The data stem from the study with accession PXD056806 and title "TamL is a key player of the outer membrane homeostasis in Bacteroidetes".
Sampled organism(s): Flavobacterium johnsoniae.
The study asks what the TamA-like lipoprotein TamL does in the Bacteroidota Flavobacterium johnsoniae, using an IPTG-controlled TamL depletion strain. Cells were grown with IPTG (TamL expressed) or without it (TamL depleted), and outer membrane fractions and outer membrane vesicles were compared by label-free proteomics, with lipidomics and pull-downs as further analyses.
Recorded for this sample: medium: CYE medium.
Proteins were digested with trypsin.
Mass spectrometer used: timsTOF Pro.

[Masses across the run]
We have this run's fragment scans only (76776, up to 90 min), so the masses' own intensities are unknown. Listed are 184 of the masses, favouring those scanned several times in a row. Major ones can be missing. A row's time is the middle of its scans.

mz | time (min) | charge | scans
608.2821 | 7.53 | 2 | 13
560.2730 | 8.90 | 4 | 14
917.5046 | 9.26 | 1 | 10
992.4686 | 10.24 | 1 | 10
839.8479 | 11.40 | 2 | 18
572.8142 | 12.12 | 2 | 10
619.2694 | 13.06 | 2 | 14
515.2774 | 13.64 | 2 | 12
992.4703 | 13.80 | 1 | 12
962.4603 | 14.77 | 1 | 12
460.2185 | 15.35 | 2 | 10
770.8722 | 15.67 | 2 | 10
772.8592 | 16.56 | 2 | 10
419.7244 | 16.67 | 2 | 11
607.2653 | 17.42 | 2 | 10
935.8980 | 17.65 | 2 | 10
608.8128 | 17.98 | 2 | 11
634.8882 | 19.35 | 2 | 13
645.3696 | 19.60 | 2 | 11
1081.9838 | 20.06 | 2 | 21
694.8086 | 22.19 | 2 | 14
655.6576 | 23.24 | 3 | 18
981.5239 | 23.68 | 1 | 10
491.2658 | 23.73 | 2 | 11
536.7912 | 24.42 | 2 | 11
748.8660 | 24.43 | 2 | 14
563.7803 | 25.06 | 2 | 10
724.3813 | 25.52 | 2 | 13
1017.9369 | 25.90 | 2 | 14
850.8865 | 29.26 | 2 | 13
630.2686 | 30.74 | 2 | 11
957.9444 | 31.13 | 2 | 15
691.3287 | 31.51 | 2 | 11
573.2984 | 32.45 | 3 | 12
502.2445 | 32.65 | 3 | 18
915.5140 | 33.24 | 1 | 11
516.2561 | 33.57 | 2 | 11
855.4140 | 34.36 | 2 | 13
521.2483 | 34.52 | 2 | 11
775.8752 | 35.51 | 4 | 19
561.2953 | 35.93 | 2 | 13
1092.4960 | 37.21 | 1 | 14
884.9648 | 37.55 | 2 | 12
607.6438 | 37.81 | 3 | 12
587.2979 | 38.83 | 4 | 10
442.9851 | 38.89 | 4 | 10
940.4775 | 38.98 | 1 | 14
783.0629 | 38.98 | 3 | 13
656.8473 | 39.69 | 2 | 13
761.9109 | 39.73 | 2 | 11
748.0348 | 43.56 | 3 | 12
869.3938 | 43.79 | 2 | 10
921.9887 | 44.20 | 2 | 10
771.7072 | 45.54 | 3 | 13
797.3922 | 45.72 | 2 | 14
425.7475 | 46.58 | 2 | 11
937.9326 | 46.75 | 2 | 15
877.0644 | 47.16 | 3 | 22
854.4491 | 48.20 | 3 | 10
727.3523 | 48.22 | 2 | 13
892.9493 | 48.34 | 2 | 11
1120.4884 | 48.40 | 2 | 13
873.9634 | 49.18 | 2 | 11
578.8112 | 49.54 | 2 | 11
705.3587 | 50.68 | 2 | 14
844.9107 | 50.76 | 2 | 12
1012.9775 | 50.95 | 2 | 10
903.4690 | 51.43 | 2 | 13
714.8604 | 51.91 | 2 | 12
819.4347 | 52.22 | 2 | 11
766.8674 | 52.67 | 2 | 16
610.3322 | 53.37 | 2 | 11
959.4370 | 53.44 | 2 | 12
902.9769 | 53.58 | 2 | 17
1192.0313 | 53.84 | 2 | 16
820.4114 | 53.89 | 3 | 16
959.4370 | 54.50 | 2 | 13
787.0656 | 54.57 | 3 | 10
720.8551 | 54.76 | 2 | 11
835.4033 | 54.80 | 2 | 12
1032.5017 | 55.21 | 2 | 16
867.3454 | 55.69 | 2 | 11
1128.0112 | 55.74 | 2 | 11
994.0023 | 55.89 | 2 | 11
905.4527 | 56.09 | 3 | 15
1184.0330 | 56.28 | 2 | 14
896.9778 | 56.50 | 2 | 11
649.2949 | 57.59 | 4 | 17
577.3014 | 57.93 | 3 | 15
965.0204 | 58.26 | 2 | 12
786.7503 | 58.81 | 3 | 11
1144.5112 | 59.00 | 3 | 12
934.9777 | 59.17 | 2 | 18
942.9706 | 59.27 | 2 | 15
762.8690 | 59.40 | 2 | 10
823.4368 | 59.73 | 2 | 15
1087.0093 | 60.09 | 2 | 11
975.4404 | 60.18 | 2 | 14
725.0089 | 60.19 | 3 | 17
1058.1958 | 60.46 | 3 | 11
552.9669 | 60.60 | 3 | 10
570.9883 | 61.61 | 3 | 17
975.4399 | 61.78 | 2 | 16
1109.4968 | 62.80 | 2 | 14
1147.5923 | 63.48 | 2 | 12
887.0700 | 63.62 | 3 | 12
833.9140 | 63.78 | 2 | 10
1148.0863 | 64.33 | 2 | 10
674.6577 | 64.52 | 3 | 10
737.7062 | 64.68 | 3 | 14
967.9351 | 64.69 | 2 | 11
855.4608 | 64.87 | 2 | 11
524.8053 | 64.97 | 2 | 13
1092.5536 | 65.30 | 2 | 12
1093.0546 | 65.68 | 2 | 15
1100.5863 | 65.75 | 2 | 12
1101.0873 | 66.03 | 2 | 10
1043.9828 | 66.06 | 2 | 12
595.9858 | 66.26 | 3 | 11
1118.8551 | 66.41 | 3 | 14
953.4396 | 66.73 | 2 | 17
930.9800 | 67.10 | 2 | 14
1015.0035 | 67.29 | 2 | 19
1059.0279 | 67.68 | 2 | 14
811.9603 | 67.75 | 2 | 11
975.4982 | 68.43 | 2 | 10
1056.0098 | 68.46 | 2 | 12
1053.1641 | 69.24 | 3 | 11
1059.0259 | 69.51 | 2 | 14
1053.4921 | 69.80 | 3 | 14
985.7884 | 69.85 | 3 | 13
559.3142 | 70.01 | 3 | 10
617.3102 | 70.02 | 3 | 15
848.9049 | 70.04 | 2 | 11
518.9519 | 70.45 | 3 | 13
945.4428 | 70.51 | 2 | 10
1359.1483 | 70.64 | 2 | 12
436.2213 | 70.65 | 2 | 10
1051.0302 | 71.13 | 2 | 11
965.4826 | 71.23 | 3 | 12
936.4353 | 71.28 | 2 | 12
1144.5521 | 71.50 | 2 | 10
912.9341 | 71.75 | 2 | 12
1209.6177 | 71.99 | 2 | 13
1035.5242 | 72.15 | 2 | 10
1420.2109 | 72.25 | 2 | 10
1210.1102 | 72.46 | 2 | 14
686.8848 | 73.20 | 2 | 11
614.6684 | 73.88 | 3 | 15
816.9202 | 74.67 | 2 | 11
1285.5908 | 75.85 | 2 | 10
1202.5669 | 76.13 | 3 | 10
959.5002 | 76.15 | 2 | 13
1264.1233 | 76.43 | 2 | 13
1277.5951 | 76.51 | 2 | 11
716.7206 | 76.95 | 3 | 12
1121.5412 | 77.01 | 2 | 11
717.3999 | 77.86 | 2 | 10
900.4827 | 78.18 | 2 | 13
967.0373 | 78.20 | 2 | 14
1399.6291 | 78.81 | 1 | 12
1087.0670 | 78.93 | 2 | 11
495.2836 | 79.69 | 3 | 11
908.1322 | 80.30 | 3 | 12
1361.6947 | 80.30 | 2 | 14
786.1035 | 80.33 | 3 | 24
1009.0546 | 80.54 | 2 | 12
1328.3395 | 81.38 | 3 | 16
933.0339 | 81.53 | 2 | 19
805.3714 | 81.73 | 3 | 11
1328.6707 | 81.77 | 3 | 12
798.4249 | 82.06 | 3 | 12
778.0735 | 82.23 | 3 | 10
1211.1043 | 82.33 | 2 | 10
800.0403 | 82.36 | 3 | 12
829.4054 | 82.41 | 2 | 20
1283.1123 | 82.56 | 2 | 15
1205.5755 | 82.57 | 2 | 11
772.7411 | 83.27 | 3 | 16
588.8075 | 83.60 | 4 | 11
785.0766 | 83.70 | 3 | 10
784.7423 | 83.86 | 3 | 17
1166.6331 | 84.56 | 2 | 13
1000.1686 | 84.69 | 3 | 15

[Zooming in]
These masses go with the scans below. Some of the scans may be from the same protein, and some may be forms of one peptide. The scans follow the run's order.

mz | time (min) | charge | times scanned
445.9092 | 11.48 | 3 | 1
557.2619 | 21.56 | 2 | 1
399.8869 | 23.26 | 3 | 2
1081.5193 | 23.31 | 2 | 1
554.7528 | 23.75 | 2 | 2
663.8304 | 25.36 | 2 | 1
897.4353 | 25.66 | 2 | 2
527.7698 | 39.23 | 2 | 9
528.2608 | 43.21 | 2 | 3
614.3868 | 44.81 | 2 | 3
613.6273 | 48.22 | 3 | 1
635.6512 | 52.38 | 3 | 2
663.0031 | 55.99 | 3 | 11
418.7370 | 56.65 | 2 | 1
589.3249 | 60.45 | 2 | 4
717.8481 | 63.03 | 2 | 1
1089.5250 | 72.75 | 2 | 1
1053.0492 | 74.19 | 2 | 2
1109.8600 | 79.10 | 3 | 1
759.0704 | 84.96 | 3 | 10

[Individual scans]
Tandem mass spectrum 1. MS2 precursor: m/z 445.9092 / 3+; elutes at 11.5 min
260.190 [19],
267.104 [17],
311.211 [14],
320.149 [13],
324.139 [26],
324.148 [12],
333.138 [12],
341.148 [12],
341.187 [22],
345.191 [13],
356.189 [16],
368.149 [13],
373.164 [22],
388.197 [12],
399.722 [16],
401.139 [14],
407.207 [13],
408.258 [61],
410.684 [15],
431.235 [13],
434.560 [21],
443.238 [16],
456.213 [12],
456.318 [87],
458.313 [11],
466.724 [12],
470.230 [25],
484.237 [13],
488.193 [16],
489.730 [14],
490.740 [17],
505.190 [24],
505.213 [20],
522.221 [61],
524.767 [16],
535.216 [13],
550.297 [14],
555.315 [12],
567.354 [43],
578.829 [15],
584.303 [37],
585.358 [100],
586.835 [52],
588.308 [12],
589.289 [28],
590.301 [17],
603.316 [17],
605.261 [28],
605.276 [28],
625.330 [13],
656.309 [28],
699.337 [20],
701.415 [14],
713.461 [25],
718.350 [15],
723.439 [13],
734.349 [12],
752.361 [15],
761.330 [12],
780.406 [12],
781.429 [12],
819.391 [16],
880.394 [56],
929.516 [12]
Top candidate: YDKDTKEPVIK
Match confidence: 99%
What each peak is:
ion	m/z
y5	585.36
y4	456.32
b4	522.22
b7	880.39
y10²⁺	586.84
y5-H2O	567.35
b5-H2O	605.26
y6	713.46
b4-NH3	505.19
y8	929.52
b6-NH3	734.35

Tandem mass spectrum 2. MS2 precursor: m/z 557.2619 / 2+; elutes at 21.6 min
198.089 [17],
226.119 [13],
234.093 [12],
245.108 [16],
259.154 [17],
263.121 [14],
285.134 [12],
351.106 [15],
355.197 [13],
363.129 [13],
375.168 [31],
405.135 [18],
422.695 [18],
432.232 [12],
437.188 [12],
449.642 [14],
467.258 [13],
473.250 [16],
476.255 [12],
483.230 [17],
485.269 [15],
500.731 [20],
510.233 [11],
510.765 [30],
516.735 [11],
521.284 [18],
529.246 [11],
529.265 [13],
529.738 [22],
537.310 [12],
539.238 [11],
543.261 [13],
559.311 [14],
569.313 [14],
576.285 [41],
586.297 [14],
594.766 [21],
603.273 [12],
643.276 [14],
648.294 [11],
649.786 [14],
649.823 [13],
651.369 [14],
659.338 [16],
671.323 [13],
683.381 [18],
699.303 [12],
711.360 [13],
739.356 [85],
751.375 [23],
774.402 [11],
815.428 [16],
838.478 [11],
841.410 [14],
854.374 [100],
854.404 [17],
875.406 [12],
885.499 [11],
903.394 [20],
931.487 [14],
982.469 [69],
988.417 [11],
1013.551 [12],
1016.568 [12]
Top candidate: MKDYGSAWR
Match confidence: 99%
What each peak is:
ion	m/z
y7	854.37
y6	739.36
y8	982.47
y5	576.29
b3	375.17
y8-NH3²⁺	483.23
y3	432.23

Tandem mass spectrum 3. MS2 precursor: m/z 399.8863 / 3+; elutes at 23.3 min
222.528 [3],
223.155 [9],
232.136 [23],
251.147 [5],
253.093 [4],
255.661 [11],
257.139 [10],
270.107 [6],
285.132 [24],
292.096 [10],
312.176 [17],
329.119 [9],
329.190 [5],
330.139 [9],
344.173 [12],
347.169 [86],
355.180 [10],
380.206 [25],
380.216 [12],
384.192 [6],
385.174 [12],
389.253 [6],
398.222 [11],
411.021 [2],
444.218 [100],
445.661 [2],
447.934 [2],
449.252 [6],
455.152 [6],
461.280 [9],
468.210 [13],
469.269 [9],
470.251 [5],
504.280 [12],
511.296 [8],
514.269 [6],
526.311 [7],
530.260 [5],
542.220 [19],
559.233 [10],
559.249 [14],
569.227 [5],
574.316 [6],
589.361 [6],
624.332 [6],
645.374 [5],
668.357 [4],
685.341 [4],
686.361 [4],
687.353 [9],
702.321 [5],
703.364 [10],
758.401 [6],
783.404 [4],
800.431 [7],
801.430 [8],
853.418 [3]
Top candidate: LHFIKDPDGR
Match confidence: 99%
What each peak is:
ion	m/z
y4	444.22
y3	347.17
b3-H2O	380.21
y2	232.14
y5-NH3	542.22
y5	559.25
FIKD internal	504.28
y6²⁺	344.17
b3	398.22
y3-NH3	330.14
y6	687.35
a2	223.16
b4	511.30
HFIK internal	526.31
y7	800.43
FIK internal	389.25
PDG internal	270.11
b2	251.15
y7-NH3	783.40

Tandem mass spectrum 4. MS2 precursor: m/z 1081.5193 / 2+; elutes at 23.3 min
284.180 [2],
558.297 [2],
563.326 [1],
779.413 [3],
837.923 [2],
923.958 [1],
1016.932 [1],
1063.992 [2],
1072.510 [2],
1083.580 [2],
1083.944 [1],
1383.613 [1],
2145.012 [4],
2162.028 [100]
Top candidate: NNSGEQNNNIAQVESKPYR
Match confidence: 60%
What each peak is:
ion	m/z
parent	2162.03
y6	779.41
parent-H2O²⁺	1072.51
y4	563.33
y16²⁺	923.96
b13	1383.61

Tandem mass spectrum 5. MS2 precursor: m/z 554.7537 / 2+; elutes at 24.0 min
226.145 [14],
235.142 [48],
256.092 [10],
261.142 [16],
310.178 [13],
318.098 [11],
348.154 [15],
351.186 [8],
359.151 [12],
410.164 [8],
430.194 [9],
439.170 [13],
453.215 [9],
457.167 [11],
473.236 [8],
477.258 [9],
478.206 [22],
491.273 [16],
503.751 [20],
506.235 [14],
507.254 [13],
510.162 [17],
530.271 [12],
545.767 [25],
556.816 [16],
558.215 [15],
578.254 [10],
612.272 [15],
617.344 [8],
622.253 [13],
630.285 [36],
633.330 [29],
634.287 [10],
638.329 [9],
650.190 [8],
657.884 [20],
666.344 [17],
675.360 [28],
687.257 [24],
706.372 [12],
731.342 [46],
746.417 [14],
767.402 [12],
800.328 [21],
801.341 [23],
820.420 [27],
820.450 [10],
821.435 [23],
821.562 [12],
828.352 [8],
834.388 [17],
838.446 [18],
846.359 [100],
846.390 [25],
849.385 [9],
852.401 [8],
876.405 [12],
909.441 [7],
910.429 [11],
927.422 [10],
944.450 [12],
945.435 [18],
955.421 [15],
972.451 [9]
Top candidate: YVDTYEYR
Match confidence: 99%
What each peak is:
ion	m/z
y6	846.36
a2	235.14
y5	731.34
y4	630.29
y7	945.44
y4-H2O	612.27
y7-H2O	927.42
y6-H2O	828.35

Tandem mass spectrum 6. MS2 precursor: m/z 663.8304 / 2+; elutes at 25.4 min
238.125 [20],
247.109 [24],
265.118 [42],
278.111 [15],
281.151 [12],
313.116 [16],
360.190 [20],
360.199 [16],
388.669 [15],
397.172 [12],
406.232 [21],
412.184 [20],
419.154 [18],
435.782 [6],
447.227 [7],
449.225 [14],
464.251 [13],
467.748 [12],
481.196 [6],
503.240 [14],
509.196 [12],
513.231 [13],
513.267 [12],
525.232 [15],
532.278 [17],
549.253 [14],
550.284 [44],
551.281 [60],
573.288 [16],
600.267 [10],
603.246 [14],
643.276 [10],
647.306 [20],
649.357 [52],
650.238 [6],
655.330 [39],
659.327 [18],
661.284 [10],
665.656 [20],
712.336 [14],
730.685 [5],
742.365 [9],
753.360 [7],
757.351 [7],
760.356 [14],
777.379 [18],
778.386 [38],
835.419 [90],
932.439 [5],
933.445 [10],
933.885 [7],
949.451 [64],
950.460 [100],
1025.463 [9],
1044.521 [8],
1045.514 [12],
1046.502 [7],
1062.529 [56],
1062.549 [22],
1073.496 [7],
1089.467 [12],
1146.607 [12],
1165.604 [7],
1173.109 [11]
Top candidate: YTINGEVGSTGTK
Match confidence: 99%
What each peak is:
ion	m/z
y9	835.42
y10	949.45
y7	649.36
y6	550.28
b2	265.12
parent-NH3²⁺	655.33
y8	778.39
b2-H2O	247.11
y11	1062.55
y4	406.23
b3-H2O	360.19
b7	777.38
y6-H2O	532.28
y12-H2O²⁺	573.29
b7-NH3	760.36
y11-NH3	1045.51
b6-NH3	661.28
y11-H2O	1044.52
y10-NH3	932.44

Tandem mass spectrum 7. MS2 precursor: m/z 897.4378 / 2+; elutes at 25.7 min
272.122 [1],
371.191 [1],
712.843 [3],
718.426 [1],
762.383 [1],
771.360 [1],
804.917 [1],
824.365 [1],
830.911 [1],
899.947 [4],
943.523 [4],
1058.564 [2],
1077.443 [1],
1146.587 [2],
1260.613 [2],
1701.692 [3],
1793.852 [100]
Top candidate: VDGVYDSDPEKNASAVK
Match confidence: 90%
What each peak is:
ion	m/z
parent	1793.85
y9	943.52
y10	1058.56
y12	1260.61
b3	272.12
b4	371.19
b10	1077.44
b16²⁺	824.37

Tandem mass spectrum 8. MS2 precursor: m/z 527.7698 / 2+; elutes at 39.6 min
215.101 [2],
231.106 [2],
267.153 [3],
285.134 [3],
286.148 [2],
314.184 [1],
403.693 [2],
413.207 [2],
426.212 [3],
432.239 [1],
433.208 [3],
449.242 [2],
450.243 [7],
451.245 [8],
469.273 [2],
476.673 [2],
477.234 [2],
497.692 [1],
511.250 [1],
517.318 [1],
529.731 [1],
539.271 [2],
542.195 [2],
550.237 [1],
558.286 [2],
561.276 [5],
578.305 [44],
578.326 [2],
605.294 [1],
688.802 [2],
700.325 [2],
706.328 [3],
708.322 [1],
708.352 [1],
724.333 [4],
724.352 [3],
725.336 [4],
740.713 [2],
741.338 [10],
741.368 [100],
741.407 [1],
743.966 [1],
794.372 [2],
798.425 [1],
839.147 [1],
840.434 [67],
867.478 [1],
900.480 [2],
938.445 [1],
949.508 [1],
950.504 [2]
Top candidate: DVVYQFQR
Match confidence: 99%
What each peak is:
ion	m/z
y5	741.37
y6	840.43
y4	578.31
y3	450.24
y4-NH3	561.28
y5-NH3	724.33
b4	477.23
b2	215.10
a4	449.24
y2-NH3	286.15
b5	605.29

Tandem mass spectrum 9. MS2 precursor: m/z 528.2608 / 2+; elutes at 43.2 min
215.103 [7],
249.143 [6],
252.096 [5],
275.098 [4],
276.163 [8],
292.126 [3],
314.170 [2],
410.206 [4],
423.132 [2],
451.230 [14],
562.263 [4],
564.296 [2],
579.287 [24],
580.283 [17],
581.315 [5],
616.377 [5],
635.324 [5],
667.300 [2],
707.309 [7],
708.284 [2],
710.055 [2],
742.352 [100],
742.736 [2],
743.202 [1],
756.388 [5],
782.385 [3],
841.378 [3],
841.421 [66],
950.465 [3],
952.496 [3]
Against scan 8, the neutral mass is about 0.98 Da heavier. Recurring here: that scan's b2. Moved by the same mass: scan 8's y3 to 451.23, y4 to 579.29, y5 to 742.35, y6 to 841.42.
Top candidate: DVVYQFQ[Deamidated]R
Match confidence: 98%
What each peak is:
ion	m/z
y5	742.35
y6	841.42
y4	579.29
y3	451.23
b2	215.10
y4-NH3	562.26
b3	314.17

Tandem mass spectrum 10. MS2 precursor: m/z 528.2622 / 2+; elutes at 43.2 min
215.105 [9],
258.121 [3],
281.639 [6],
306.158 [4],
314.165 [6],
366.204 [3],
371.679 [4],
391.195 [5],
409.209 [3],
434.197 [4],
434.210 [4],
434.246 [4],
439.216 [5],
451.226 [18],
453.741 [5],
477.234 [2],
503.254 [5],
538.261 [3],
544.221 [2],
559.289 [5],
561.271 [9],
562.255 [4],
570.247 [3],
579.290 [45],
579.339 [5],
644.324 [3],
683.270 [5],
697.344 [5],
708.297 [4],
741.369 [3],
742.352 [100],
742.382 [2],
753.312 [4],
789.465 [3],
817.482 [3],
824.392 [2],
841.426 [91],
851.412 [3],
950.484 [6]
The same precursor as scan 9 and at about the same time. Recurring here: that scan's b2, b3, y3, y4, y5 and y6.
Top candidate: DVVYQFQ[Deamidated]R
Match confidence: 95%
What each peak is:
ion	m/z
y5	742.35
y6	841.43
y4	579.29
y3	451.23
b2	215.11
b3	314.17
y4-NH3²⁺	281.64
VYQ internal	391.20
y5²⁺	371.68
y4-NH3	562.26
y3-NH3	434.21
y6-NH3	824.39
b4	477.23

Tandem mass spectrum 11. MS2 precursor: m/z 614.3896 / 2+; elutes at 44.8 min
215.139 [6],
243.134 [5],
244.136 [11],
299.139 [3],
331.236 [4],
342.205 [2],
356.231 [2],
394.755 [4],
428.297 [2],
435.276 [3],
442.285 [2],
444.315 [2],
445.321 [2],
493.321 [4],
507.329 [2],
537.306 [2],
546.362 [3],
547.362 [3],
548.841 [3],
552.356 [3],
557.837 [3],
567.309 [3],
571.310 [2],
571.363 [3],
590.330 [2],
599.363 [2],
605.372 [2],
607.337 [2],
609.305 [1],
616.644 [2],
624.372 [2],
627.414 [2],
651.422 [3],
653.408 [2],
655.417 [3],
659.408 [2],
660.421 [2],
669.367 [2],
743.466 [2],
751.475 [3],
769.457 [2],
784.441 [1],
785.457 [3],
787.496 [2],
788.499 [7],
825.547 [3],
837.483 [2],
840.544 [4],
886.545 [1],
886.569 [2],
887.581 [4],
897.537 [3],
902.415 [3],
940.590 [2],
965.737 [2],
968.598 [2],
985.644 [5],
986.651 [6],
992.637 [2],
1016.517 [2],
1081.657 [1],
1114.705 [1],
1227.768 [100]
Top candidate: LEVVKNTLLAK
Match confidence: 99%
What each peak is:
ion	m/z
parent	1227.77
a2	215.14
y9+i	986.65
y9	985.64
b2	243.13
y3	331.24
y9²⁺	493.32
y8-NH3²⁺	435.28
y10-H2O²⁺	548.84
y10²⁺	557.84
b8	897.54
y6	659.41
y8	886.57
b3	342.21
y4	444.32
parent-H2O²⁺	605.37
y7	787.50
y9-NH3	968.60
b10	1081.66
b7	784.44
y10	1114.71

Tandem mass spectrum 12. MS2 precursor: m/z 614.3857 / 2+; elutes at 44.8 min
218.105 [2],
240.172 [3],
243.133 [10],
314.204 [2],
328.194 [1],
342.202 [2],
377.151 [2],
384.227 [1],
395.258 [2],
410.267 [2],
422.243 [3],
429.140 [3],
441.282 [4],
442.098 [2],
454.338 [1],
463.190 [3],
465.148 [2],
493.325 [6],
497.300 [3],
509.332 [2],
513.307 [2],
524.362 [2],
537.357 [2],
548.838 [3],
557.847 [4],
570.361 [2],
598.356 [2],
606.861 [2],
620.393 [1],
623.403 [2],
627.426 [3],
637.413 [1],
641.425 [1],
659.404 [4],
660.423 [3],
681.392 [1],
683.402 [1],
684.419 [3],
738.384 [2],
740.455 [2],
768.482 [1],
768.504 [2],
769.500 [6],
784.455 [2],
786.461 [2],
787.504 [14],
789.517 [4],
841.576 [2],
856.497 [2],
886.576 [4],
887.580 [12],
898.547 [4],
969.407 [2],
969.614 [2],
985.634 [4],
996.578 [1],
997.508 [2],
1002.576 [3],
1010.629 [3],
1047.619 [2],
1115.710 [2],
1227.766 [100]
The same precursor as scan 11 and at about the same time. Shared peaks include scan 11's b3, b7, y6, y7, y8, y9, y9²⁺ and y10²⁺.
Top candidate: LEVVKNTLLAK
Match confidence: 99%
What each peak is:
ion	m/z
parent	1227.77
y7	787.50
b2	243.13
y7-H2O	769.50
y9²⁺	493.33
y10²⁺	557.85
y8	886.58
VVKN internal	441.28
y6	659.40
y9	985.63
b9-NH3²⁺	497.30
y10-H2O²⁺	548.84
b9	1010.63
b7	784.46
b3	342.20
a3	314.20
b6	683.40

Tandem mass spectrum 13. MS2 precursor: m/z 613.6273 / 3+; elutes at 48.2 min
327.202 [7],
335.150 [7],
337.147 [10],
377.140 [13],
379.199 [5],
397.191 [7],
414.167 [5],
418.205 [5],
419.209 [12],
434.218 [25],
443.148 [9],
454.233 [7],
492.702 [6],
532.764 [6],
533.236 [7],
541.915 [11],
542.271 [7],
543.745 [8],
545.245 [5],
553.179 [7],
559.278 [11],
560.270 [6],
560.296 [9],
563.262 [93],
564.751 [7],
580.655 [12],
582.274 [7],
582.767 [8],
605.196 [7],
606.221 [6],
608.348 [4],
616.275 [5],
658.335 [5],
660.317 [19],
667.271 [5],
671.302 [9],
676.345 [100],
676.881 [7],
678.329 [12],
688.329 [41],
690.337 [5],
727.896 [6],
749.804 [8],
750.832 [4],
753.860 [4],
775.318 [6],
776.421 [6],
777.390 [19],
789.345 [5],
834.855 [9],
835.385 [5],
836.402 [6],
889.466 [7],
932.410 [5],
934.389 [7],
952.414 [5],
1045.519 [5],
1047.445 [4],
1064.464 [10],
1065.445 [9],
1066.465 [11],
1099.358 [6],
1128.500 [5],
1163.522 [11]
Top candidate: KNTSQEFDNVIEVC[Carbamidomethyl]R
Match confidence: 99%
What each peak is:
ion	m/z
y5	676.35
y4	563.26
b6	688.33
y3	434.22
b5	559.28
b10	1163.52
b9	1064.46
b6-NH3	671.30
NVI internal	327.20
y2	335.15
b10²⁺	582.27
y7	889.47
y6-H2O²⁺	379.20
y4-H2O	545.25
b7	835.39
b8-H2O	932.41
b7²⁺	418.21
y5-H2O	658.34
b9-NH3	1047.45

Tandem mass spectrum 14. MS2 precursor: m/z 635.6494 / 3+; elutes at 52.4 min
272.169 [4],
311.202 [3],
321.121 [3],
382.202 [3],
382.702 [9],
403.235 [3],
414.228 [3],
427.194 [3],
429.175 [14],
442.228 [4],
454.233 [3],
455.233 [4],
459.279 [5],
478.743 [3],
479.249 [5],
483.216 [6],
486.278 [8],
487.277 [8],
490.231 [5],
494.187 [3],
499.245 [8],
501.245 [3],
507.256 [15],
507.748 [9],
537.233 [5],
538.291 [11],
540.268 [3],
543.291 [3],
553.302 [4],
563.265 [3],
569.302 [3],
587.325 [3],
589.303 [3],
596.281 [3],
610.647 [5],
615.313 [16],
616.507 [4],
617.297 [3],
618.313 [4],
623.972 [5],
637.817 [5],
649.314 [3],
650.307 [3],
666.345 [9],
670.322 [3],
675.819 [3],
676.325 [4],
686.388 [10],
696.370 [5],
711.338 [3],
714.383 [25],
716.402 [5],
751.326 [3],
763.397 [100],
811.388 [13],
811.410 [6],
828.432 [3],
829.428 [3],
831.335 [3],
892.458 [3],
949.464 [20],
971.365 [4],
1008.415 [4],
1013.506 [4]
Top candidate: no peptide assigned

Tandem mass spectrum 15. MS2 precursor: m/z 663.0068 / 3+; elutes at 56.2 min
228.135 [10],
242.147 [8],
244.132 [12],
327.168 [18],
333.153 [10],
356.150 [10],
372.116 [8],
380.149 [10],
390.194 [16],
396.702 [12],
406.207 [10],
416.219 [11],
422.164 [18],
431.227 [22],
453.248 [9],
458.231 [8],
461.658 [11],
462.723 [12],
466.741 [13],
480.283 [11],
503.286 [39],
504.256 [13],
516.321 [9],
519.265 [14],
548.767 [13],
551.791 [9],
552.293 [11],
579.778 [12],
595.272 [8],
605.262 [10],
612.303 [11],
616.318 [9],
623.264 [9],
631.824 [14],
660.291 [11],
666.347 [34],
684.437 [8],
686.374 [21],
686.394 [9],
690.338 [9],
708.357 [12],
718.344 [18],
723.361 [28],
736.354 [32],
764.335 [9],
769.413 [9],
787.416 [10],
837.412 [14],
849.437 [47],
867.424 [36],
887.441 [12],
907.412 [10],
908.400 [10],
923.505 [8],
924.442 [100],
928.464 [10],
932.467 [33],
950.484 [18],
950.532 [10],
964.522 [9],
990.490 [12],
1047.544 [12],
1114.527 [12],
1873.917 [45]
Top candidate: ITIDKDYTIGGSGYLQDK
Match confidence: 99%
What each peak is:
ion	m/z
y9	924.44
b7	849.44
y17	1873.92
y4	503.29
y8	867.42
y5	666.35
b8-H2O	932.47
y6	723.36
b6	686.37
b8	950.48
y3	390.19
y10²⁺	519.27
b8-H2O²⁺	466.74
y7-H2O²⁺	396.70
y9²⁺	462.72
y2-H2O	244.13
b10-NH3²⁺	552.29
b7-H2O²⁺	416.22
y17-H2O²⁺	928.46
IGG internal	228.14
y9-NH3	907.41
b10-H2O²⁺	551.79

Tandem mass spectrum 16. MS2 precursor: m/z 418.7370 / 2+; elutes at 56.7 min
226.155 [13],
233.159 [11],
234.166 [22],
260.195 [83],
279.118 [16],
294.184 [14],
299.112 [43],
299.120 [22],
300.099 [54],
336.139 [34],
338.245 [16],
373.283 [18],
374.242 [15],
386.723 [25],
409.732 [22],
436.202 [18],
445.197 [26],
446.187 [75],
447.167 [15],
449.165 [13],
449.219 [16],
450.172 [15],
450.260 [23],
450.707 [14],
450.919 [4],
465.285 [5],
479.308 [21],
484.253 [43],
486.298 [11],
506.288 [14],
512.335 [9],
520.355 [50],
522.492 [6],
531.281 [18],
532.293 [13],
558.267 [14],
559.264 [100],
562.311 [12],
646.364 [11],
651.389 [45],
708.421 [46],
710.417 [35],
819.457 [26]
Top candidate: QGMFILK
Match confidence: 99%
What each peak is:
ion	m/z
b5-H2O	559.26
y2	260.20
b4-H2O	446.19
b3-NH3	300.10
y4	520.36
y6	708.42
y5	651.39
GMF internal	336.14
b3-H2O	299.12
parent-H2O²⁺	409.73
y3	373.28
MF internal	279.12
b4-NH3	447.17

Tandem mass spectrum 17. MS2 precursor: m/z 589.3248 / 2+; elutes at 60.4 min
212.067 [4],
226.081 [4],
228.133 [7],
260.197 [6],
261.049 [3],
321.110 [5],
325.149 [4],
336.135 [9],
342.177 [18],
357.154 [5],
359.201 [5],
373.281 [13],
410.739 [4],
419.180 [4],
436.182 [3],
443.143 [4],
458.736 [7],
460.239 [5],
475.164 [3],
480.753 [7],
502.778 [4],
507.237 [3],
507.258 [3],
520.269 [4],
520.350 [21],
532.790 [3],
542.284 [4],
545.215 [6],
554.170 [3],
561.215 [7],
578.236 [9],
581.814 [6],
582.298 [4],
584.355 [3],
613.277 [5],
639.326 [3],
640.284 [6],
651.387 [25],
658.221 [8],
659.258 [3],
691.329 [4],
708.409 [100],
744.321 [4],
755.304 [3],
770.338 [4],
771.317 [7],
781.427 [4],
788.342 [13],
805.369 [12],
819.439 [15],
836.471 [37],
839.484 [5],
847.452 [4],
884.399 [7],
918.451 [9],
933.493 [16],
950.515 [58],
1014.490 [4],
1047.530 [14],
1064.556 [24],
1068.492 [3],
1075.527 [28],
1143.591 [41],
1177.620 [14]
Against scan 16, this peptide measures about 341.18 Da heavier. Recurring here: scan 16's y2, y3, y4, y5 and y6.
Top candidate: INNQGMFILK
Match confidence: 99%
What each peak is:
ion	m/z
y6	708.41
y8	950.52
y7	836.47
y5	651.39
y9	1064.56
y4	520.35
b3	342.18
y8-NH3	933.49
y7-NH3	819.44
y9-NH3	1047.53
b7-NH3	788.34
y3	373.28
b7	805.37
GMF internal	336.14
b8	918.45
b2	228.13
y2	260.20
b6-H2O	640.28
NNQ internal	357.15
b3-NH3	325.15

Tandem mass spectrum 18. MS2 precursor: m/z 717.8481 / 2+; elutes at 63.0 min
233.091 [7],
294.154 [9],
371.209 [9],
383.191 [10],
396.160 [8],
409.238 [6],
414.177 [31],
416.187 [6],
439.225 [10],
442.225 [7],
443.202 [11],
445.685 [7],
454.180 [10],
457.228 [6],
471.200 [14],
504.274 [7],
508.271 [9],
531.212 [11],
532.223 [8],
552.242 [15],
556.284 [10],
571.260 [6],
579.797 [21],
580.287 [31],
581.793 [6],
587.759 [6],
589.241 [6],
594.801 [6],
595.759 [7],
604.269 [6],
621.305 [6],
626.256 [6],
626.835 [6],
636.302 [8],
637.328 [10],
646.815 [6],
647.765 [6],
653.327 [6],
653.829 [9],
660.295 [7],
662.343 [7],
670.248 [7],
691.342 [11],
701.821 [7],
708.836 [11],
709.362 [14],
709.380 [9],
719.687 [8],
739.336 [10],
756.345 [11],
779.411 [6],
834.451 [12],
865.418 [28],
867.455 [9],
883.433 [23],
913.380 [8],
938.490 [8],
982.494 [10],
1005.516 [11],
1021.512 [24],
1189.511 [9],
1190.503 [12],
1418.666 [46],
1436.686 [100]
Top candidate: EFHGVWGNFDVK
Match confidence: 99%
What each peak is:
ion	m/z
b3	414.18
y7	865.42
y9	1021.51
y10²⁺	579.80
b4	471.20
parent-H2O²⁺	708.84
a4	443.20
b6	756.35
b10	1189.51
y4	508.27
y11²⁺+i	653.83
b3-H2O	396.16
y11²⁺	653.33

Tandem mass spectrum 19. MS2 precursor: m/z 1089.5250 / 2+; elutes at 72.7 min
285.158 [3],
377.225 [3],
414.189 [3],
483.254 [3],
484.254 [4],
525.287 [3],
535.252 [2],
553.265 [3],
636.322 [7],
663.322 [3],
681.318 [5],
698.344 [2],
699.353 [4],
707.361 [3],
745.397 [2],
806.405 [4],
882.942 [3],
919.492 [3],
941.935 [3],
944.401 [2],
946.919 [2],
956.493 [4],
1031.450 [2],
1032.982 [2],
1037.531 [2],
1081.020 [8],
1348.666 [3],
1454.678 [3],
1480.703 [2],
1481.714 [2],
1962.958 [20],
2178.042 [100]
Top candidate: QSPTGVQMN[Deamidated]SIDLTDVNVMK
Match confidence: 75%
What each peak is:
ion	m/z
parent	2178.04
y18	1962.96
parent-NH3²⁺	1081.02
b7-NH3	681.32
y7	806.41
y16²⁺	882.94
y8	919.49
PTGVQ internal	483.25
b6-NH3	553.27
y3	377.23
a3	285.16
b7	698.34
b10	1031.45
y13+i	1481.71
b9	944.40
y13	1480.70

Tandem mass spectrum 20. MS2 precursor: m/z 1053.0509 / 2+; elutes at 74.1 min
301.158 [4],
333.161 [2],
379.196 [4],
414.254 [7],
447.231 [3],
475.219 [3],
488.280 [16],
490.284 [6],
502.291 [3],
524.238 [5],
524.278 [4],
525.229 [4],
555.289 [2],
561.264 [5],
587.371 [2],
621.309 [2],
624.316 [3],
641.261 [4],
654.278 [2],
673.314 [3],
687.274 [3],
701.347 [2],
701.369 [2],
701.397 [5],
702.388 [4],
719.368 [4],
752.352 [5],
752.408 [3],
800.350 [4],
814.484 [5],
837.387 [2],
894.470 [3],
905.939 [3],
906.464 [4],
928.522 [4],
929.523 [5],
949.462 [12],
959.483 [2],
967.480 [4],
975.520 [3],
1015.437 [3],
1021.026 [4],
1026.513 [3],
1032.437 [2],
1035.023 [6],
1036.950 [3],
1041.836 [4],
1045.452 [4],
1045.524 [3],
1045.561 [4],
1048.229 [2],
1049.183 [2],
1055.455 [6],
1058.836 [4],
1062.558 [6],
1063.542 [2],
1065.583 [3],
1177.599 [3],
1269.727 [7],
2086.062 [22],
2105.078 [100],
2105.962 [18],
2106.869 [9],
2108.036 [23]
Top candidate: GVTESSFQLIDNINVGGQVK
Match confidence: 90%
What each peak is:
ion	m/z
y5	488.28
b9	949.46
y12	1269.73
b10	1062.56
y7	701.40
y8	814.48
y9	928.52
y10-NH3	1026.51
b10-NH3	1045.52

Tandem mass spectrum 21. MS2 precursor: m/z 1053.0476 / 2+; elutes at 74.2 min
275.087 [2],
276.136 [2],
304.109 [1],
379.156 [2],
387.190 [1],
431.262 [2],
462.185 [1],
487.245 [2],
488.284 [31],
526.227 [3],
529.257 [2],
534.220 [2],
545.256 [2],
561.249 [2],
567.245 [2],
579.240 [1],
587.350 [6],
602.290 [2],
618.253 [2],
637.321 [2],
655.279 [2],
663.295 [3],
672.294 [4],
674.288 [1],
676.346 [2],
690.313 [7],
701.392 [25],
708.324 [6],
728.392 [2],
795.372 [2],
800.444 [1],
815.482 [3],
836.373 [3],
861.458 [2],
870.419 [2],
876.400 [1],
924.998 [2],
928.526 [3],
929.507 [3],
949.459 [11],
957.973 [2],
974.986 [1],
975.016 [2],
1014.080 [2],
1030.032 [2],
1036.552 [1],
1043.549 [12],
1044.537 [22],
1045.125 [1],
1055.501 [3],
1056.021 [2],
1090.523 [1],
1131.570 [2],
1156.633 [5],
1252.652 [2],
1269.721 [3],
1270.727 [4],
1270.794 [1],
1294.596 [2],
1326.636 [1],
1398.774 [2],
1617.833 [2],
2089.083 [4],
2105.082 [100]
Same precursor as scan 20 and at about the same time. Recurring here: scan 20's b9, y5, y7, y9 and y12.
Top candidate: GVTESSFQLIDNINVGGQVK
Match confidence: 99%
What each peak is:
ion	m/z
parent	2105.08
y5	488.28
y7	701.39
parent-NH3²⁺	1044.54
y10	1043.55
b9	949.46
b7-H2O	690.31
y6	587.35
b7	708.32
y11	1156.63
y12+i	1270.73
y9	928.53
y12	1269.72
b8	836.37
y4	431.26
y18²⁺	975.02
b6	561.25
FQ internal	276.14
b15	1617.83
b4	387.19

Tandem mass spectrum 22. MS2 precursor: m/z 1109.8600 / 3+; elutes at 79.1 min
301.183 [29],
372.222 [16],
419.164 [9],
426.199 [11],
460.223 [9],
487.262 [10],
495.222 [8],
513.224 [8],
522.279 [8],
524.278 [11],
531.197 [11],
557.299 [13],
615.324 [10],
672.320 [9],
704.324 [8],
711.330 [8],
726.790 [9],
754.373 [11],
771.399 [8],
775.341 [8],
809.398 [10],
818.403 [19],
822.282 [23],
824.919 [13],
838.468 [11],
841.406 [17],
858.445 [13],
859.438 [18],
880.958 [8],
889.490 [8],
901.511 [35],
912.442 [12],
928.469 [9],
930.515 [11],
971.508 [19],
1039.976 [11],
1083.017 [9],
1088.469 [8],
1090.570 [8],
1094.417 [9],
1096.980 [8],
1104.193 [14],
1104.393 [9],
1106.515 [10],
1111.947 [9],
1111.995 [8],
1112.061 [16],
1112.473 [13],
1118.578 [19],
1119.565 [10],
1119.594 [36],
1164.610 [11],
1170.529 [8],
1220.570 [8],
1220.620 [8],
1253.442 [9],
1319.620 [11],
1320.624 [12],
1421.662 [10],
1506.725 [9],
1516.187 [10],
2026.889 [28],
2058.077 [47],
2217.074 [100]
Top candidate: AM[Oxidation]EASSNDYGDLPTVLSGNSAIFISDVANAPGK
Match confidence: 90%
What each peak is:
ion	m/z
y21	2058.08
y3	301.18
b8	822.28
y11	1118.58
y10	971.51
y9-NH3	841.41
y4	372.22
parent-NH3³⁺	1104.19
y9	858.45
y6	557.30
y8-NH3	754.37
b4	419.16
b12-NH3	1253.44
y18²⁺	880.96
y8	771.40

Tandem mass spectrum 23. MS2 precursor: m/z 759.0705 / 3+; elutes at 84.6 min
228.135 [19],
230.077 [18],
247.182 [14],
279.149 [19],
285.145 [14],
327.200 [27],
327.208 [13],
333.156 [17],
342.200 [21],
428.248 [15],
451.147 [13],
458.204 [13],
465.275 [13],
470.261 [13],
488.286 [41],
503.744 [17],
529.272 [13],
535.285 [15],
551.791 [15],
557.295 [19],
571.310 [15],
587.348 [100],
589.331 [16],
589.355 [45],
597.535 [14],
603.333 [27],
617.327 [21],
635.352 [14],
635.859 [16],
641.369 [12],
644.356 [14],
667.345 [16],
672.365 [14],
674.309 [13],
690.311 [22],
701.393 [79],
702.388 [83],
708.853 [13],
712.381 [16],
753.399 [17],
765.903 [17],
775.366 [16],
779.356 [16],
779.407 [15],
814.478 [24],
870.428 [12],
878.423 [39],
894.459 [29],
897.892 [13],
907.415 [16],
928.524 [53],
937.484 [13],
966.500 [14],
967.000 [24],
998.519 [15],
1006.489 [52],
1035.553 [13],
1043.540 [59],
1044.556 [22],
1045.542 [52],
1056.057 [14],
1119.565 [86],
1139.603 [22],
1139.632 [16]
Compared with scan 20, the neutral mass is about 170.10 Da heavier. The peaks in common include that scan's y5, y7, y8 and y9. Moved by the same mass: scan 20's b9 to 1119.57 (b11 here).
Top candidate: VAGVTESSFQLIDNINVGGQVK
Match confidence: 99%
What each peak is:
ion	m/z
y6	587.35
b11	1119.57
y7	701.39
y10	1043.54
y9	928.52
b10	1006.49
y5	488.29
b9	878.42
b4	327.20
y18-NH3²⁺+i	967.00
y8	814.48
y11-NH3	1139.60
LID internal	342.20
b3	228.14
b6	557.30
DN internal	230.08
parent-NH3³⁺	753.40
y12²⁺+i	635.86
b5	428.25
y12²⁺	635.35
y18-NH3²⁺	966.50
QLID internal	470.26

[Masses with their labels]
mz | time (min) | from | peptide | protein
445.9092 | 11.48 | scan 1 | YDKDTKEPVIK | rpsH
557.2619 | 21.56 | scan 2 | MKDYGSAWR | Nucleotide modification associated domain-containing protein (A0A1M5M7V0)
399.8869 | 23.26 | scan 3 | LHFIKDPDGR | Peptidase family M1, membrane alanine aminopeptidase (A5FKP8)
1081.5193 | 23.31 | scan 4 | NNSGEQNNNIAQVESKPYR (uncertain) | wza, if the peptide is right
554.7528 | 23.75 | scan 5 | YVDTYEYR | Hypothetical lipoprotein (A5FCW7)
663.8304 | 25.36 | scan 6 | YTINGEVGSTGTK | wza
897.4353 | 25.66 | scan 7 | VDGVYDSDPEKNASAVK | pyrH
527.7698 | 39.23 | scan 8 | DVVYQFQR | Lipocalin-like domain-containing protein (A0A1M5KWN4)
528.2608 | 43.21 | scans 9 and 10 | DVVYQFQ[Deamidated]R | Lipocalin-like domain-containing protein (A0A1M5KWN4)
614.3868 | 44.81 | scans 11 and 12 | LEVVKNTLLAK | rplJ
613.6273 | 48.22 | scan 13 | KNTSQEFDNVIEVC[Carbamidomethyl]R | Nucleotide modification associated domain-containing protein (A0A1M5M7V0)
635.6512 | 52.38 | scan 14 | no label | -
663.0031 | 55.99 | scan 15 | ITIDKDYTIGGSGYLQDK | Peptidase family M1, membrane alanine aminopeptidase (A5FKP8)
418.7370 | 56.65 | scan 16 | QGMFILK | Lipocalin-like domain-containing protein (A0A1M5KWN4)
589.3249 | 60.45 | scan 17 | INNQGMFILK | Lipocalin-like domain-containing protein (A0A1M5KWN4)
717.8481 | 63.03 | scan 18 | EFHGVWGNFDVK | Peptidase family M1, membrane alanine aminopeptidase (A5FKP8)
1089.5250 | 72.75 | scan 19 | QSPTGVQMN[Deamidated]SIDLTDVNVMK (uncertain) | wza, if the peptide is right
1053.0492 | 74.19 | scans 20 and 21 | GVTESSFQLIDNINVGGQVK | Lipocalin-like domain-containing protein (A0A1M5KWN4)
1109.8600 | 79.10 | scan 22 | AM[Oxidation]EASSNDYGDLPTVLSGNSAIFISDVANAPGK | rplJ
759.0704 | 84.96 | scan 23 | VAGVTESSFQLIDNINVGGQVK | Lipocalin-like domain-containing protein (A0A1M5KWN4)

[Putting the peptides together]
- Scans 2 and 13: 2 peptides of Nucleotide modification associated domain-containing protein (SAMN05444388_10478, A0A1M5M7V0). These scans cover residues 2-16 and 23-31 of its 180 residues.
- Scans 3, 15 and 18: 3 peptides of Peptidase family M1, membrane alanine aminopeptidase (Fjoh_1191, A5FKP8). These scans cover residues 96-105 and 222-251 of its 640 residues.
- Scans 8, 9, 10, 16, 17, 20, 21 and 23: 5 peptides of Lipocalin-like domain-containing protein (SAMN05444388_103242, A0A1M5KWN4). These scans cover residues 106-115 and 134-163 of its 165 residues.
- Scans 11, 12 and 22: 2 peptides of Large ribosomal subunit protein uL10 (rplJ, A5FIJ1). These scans cover residues 50-93 of its 167 residues.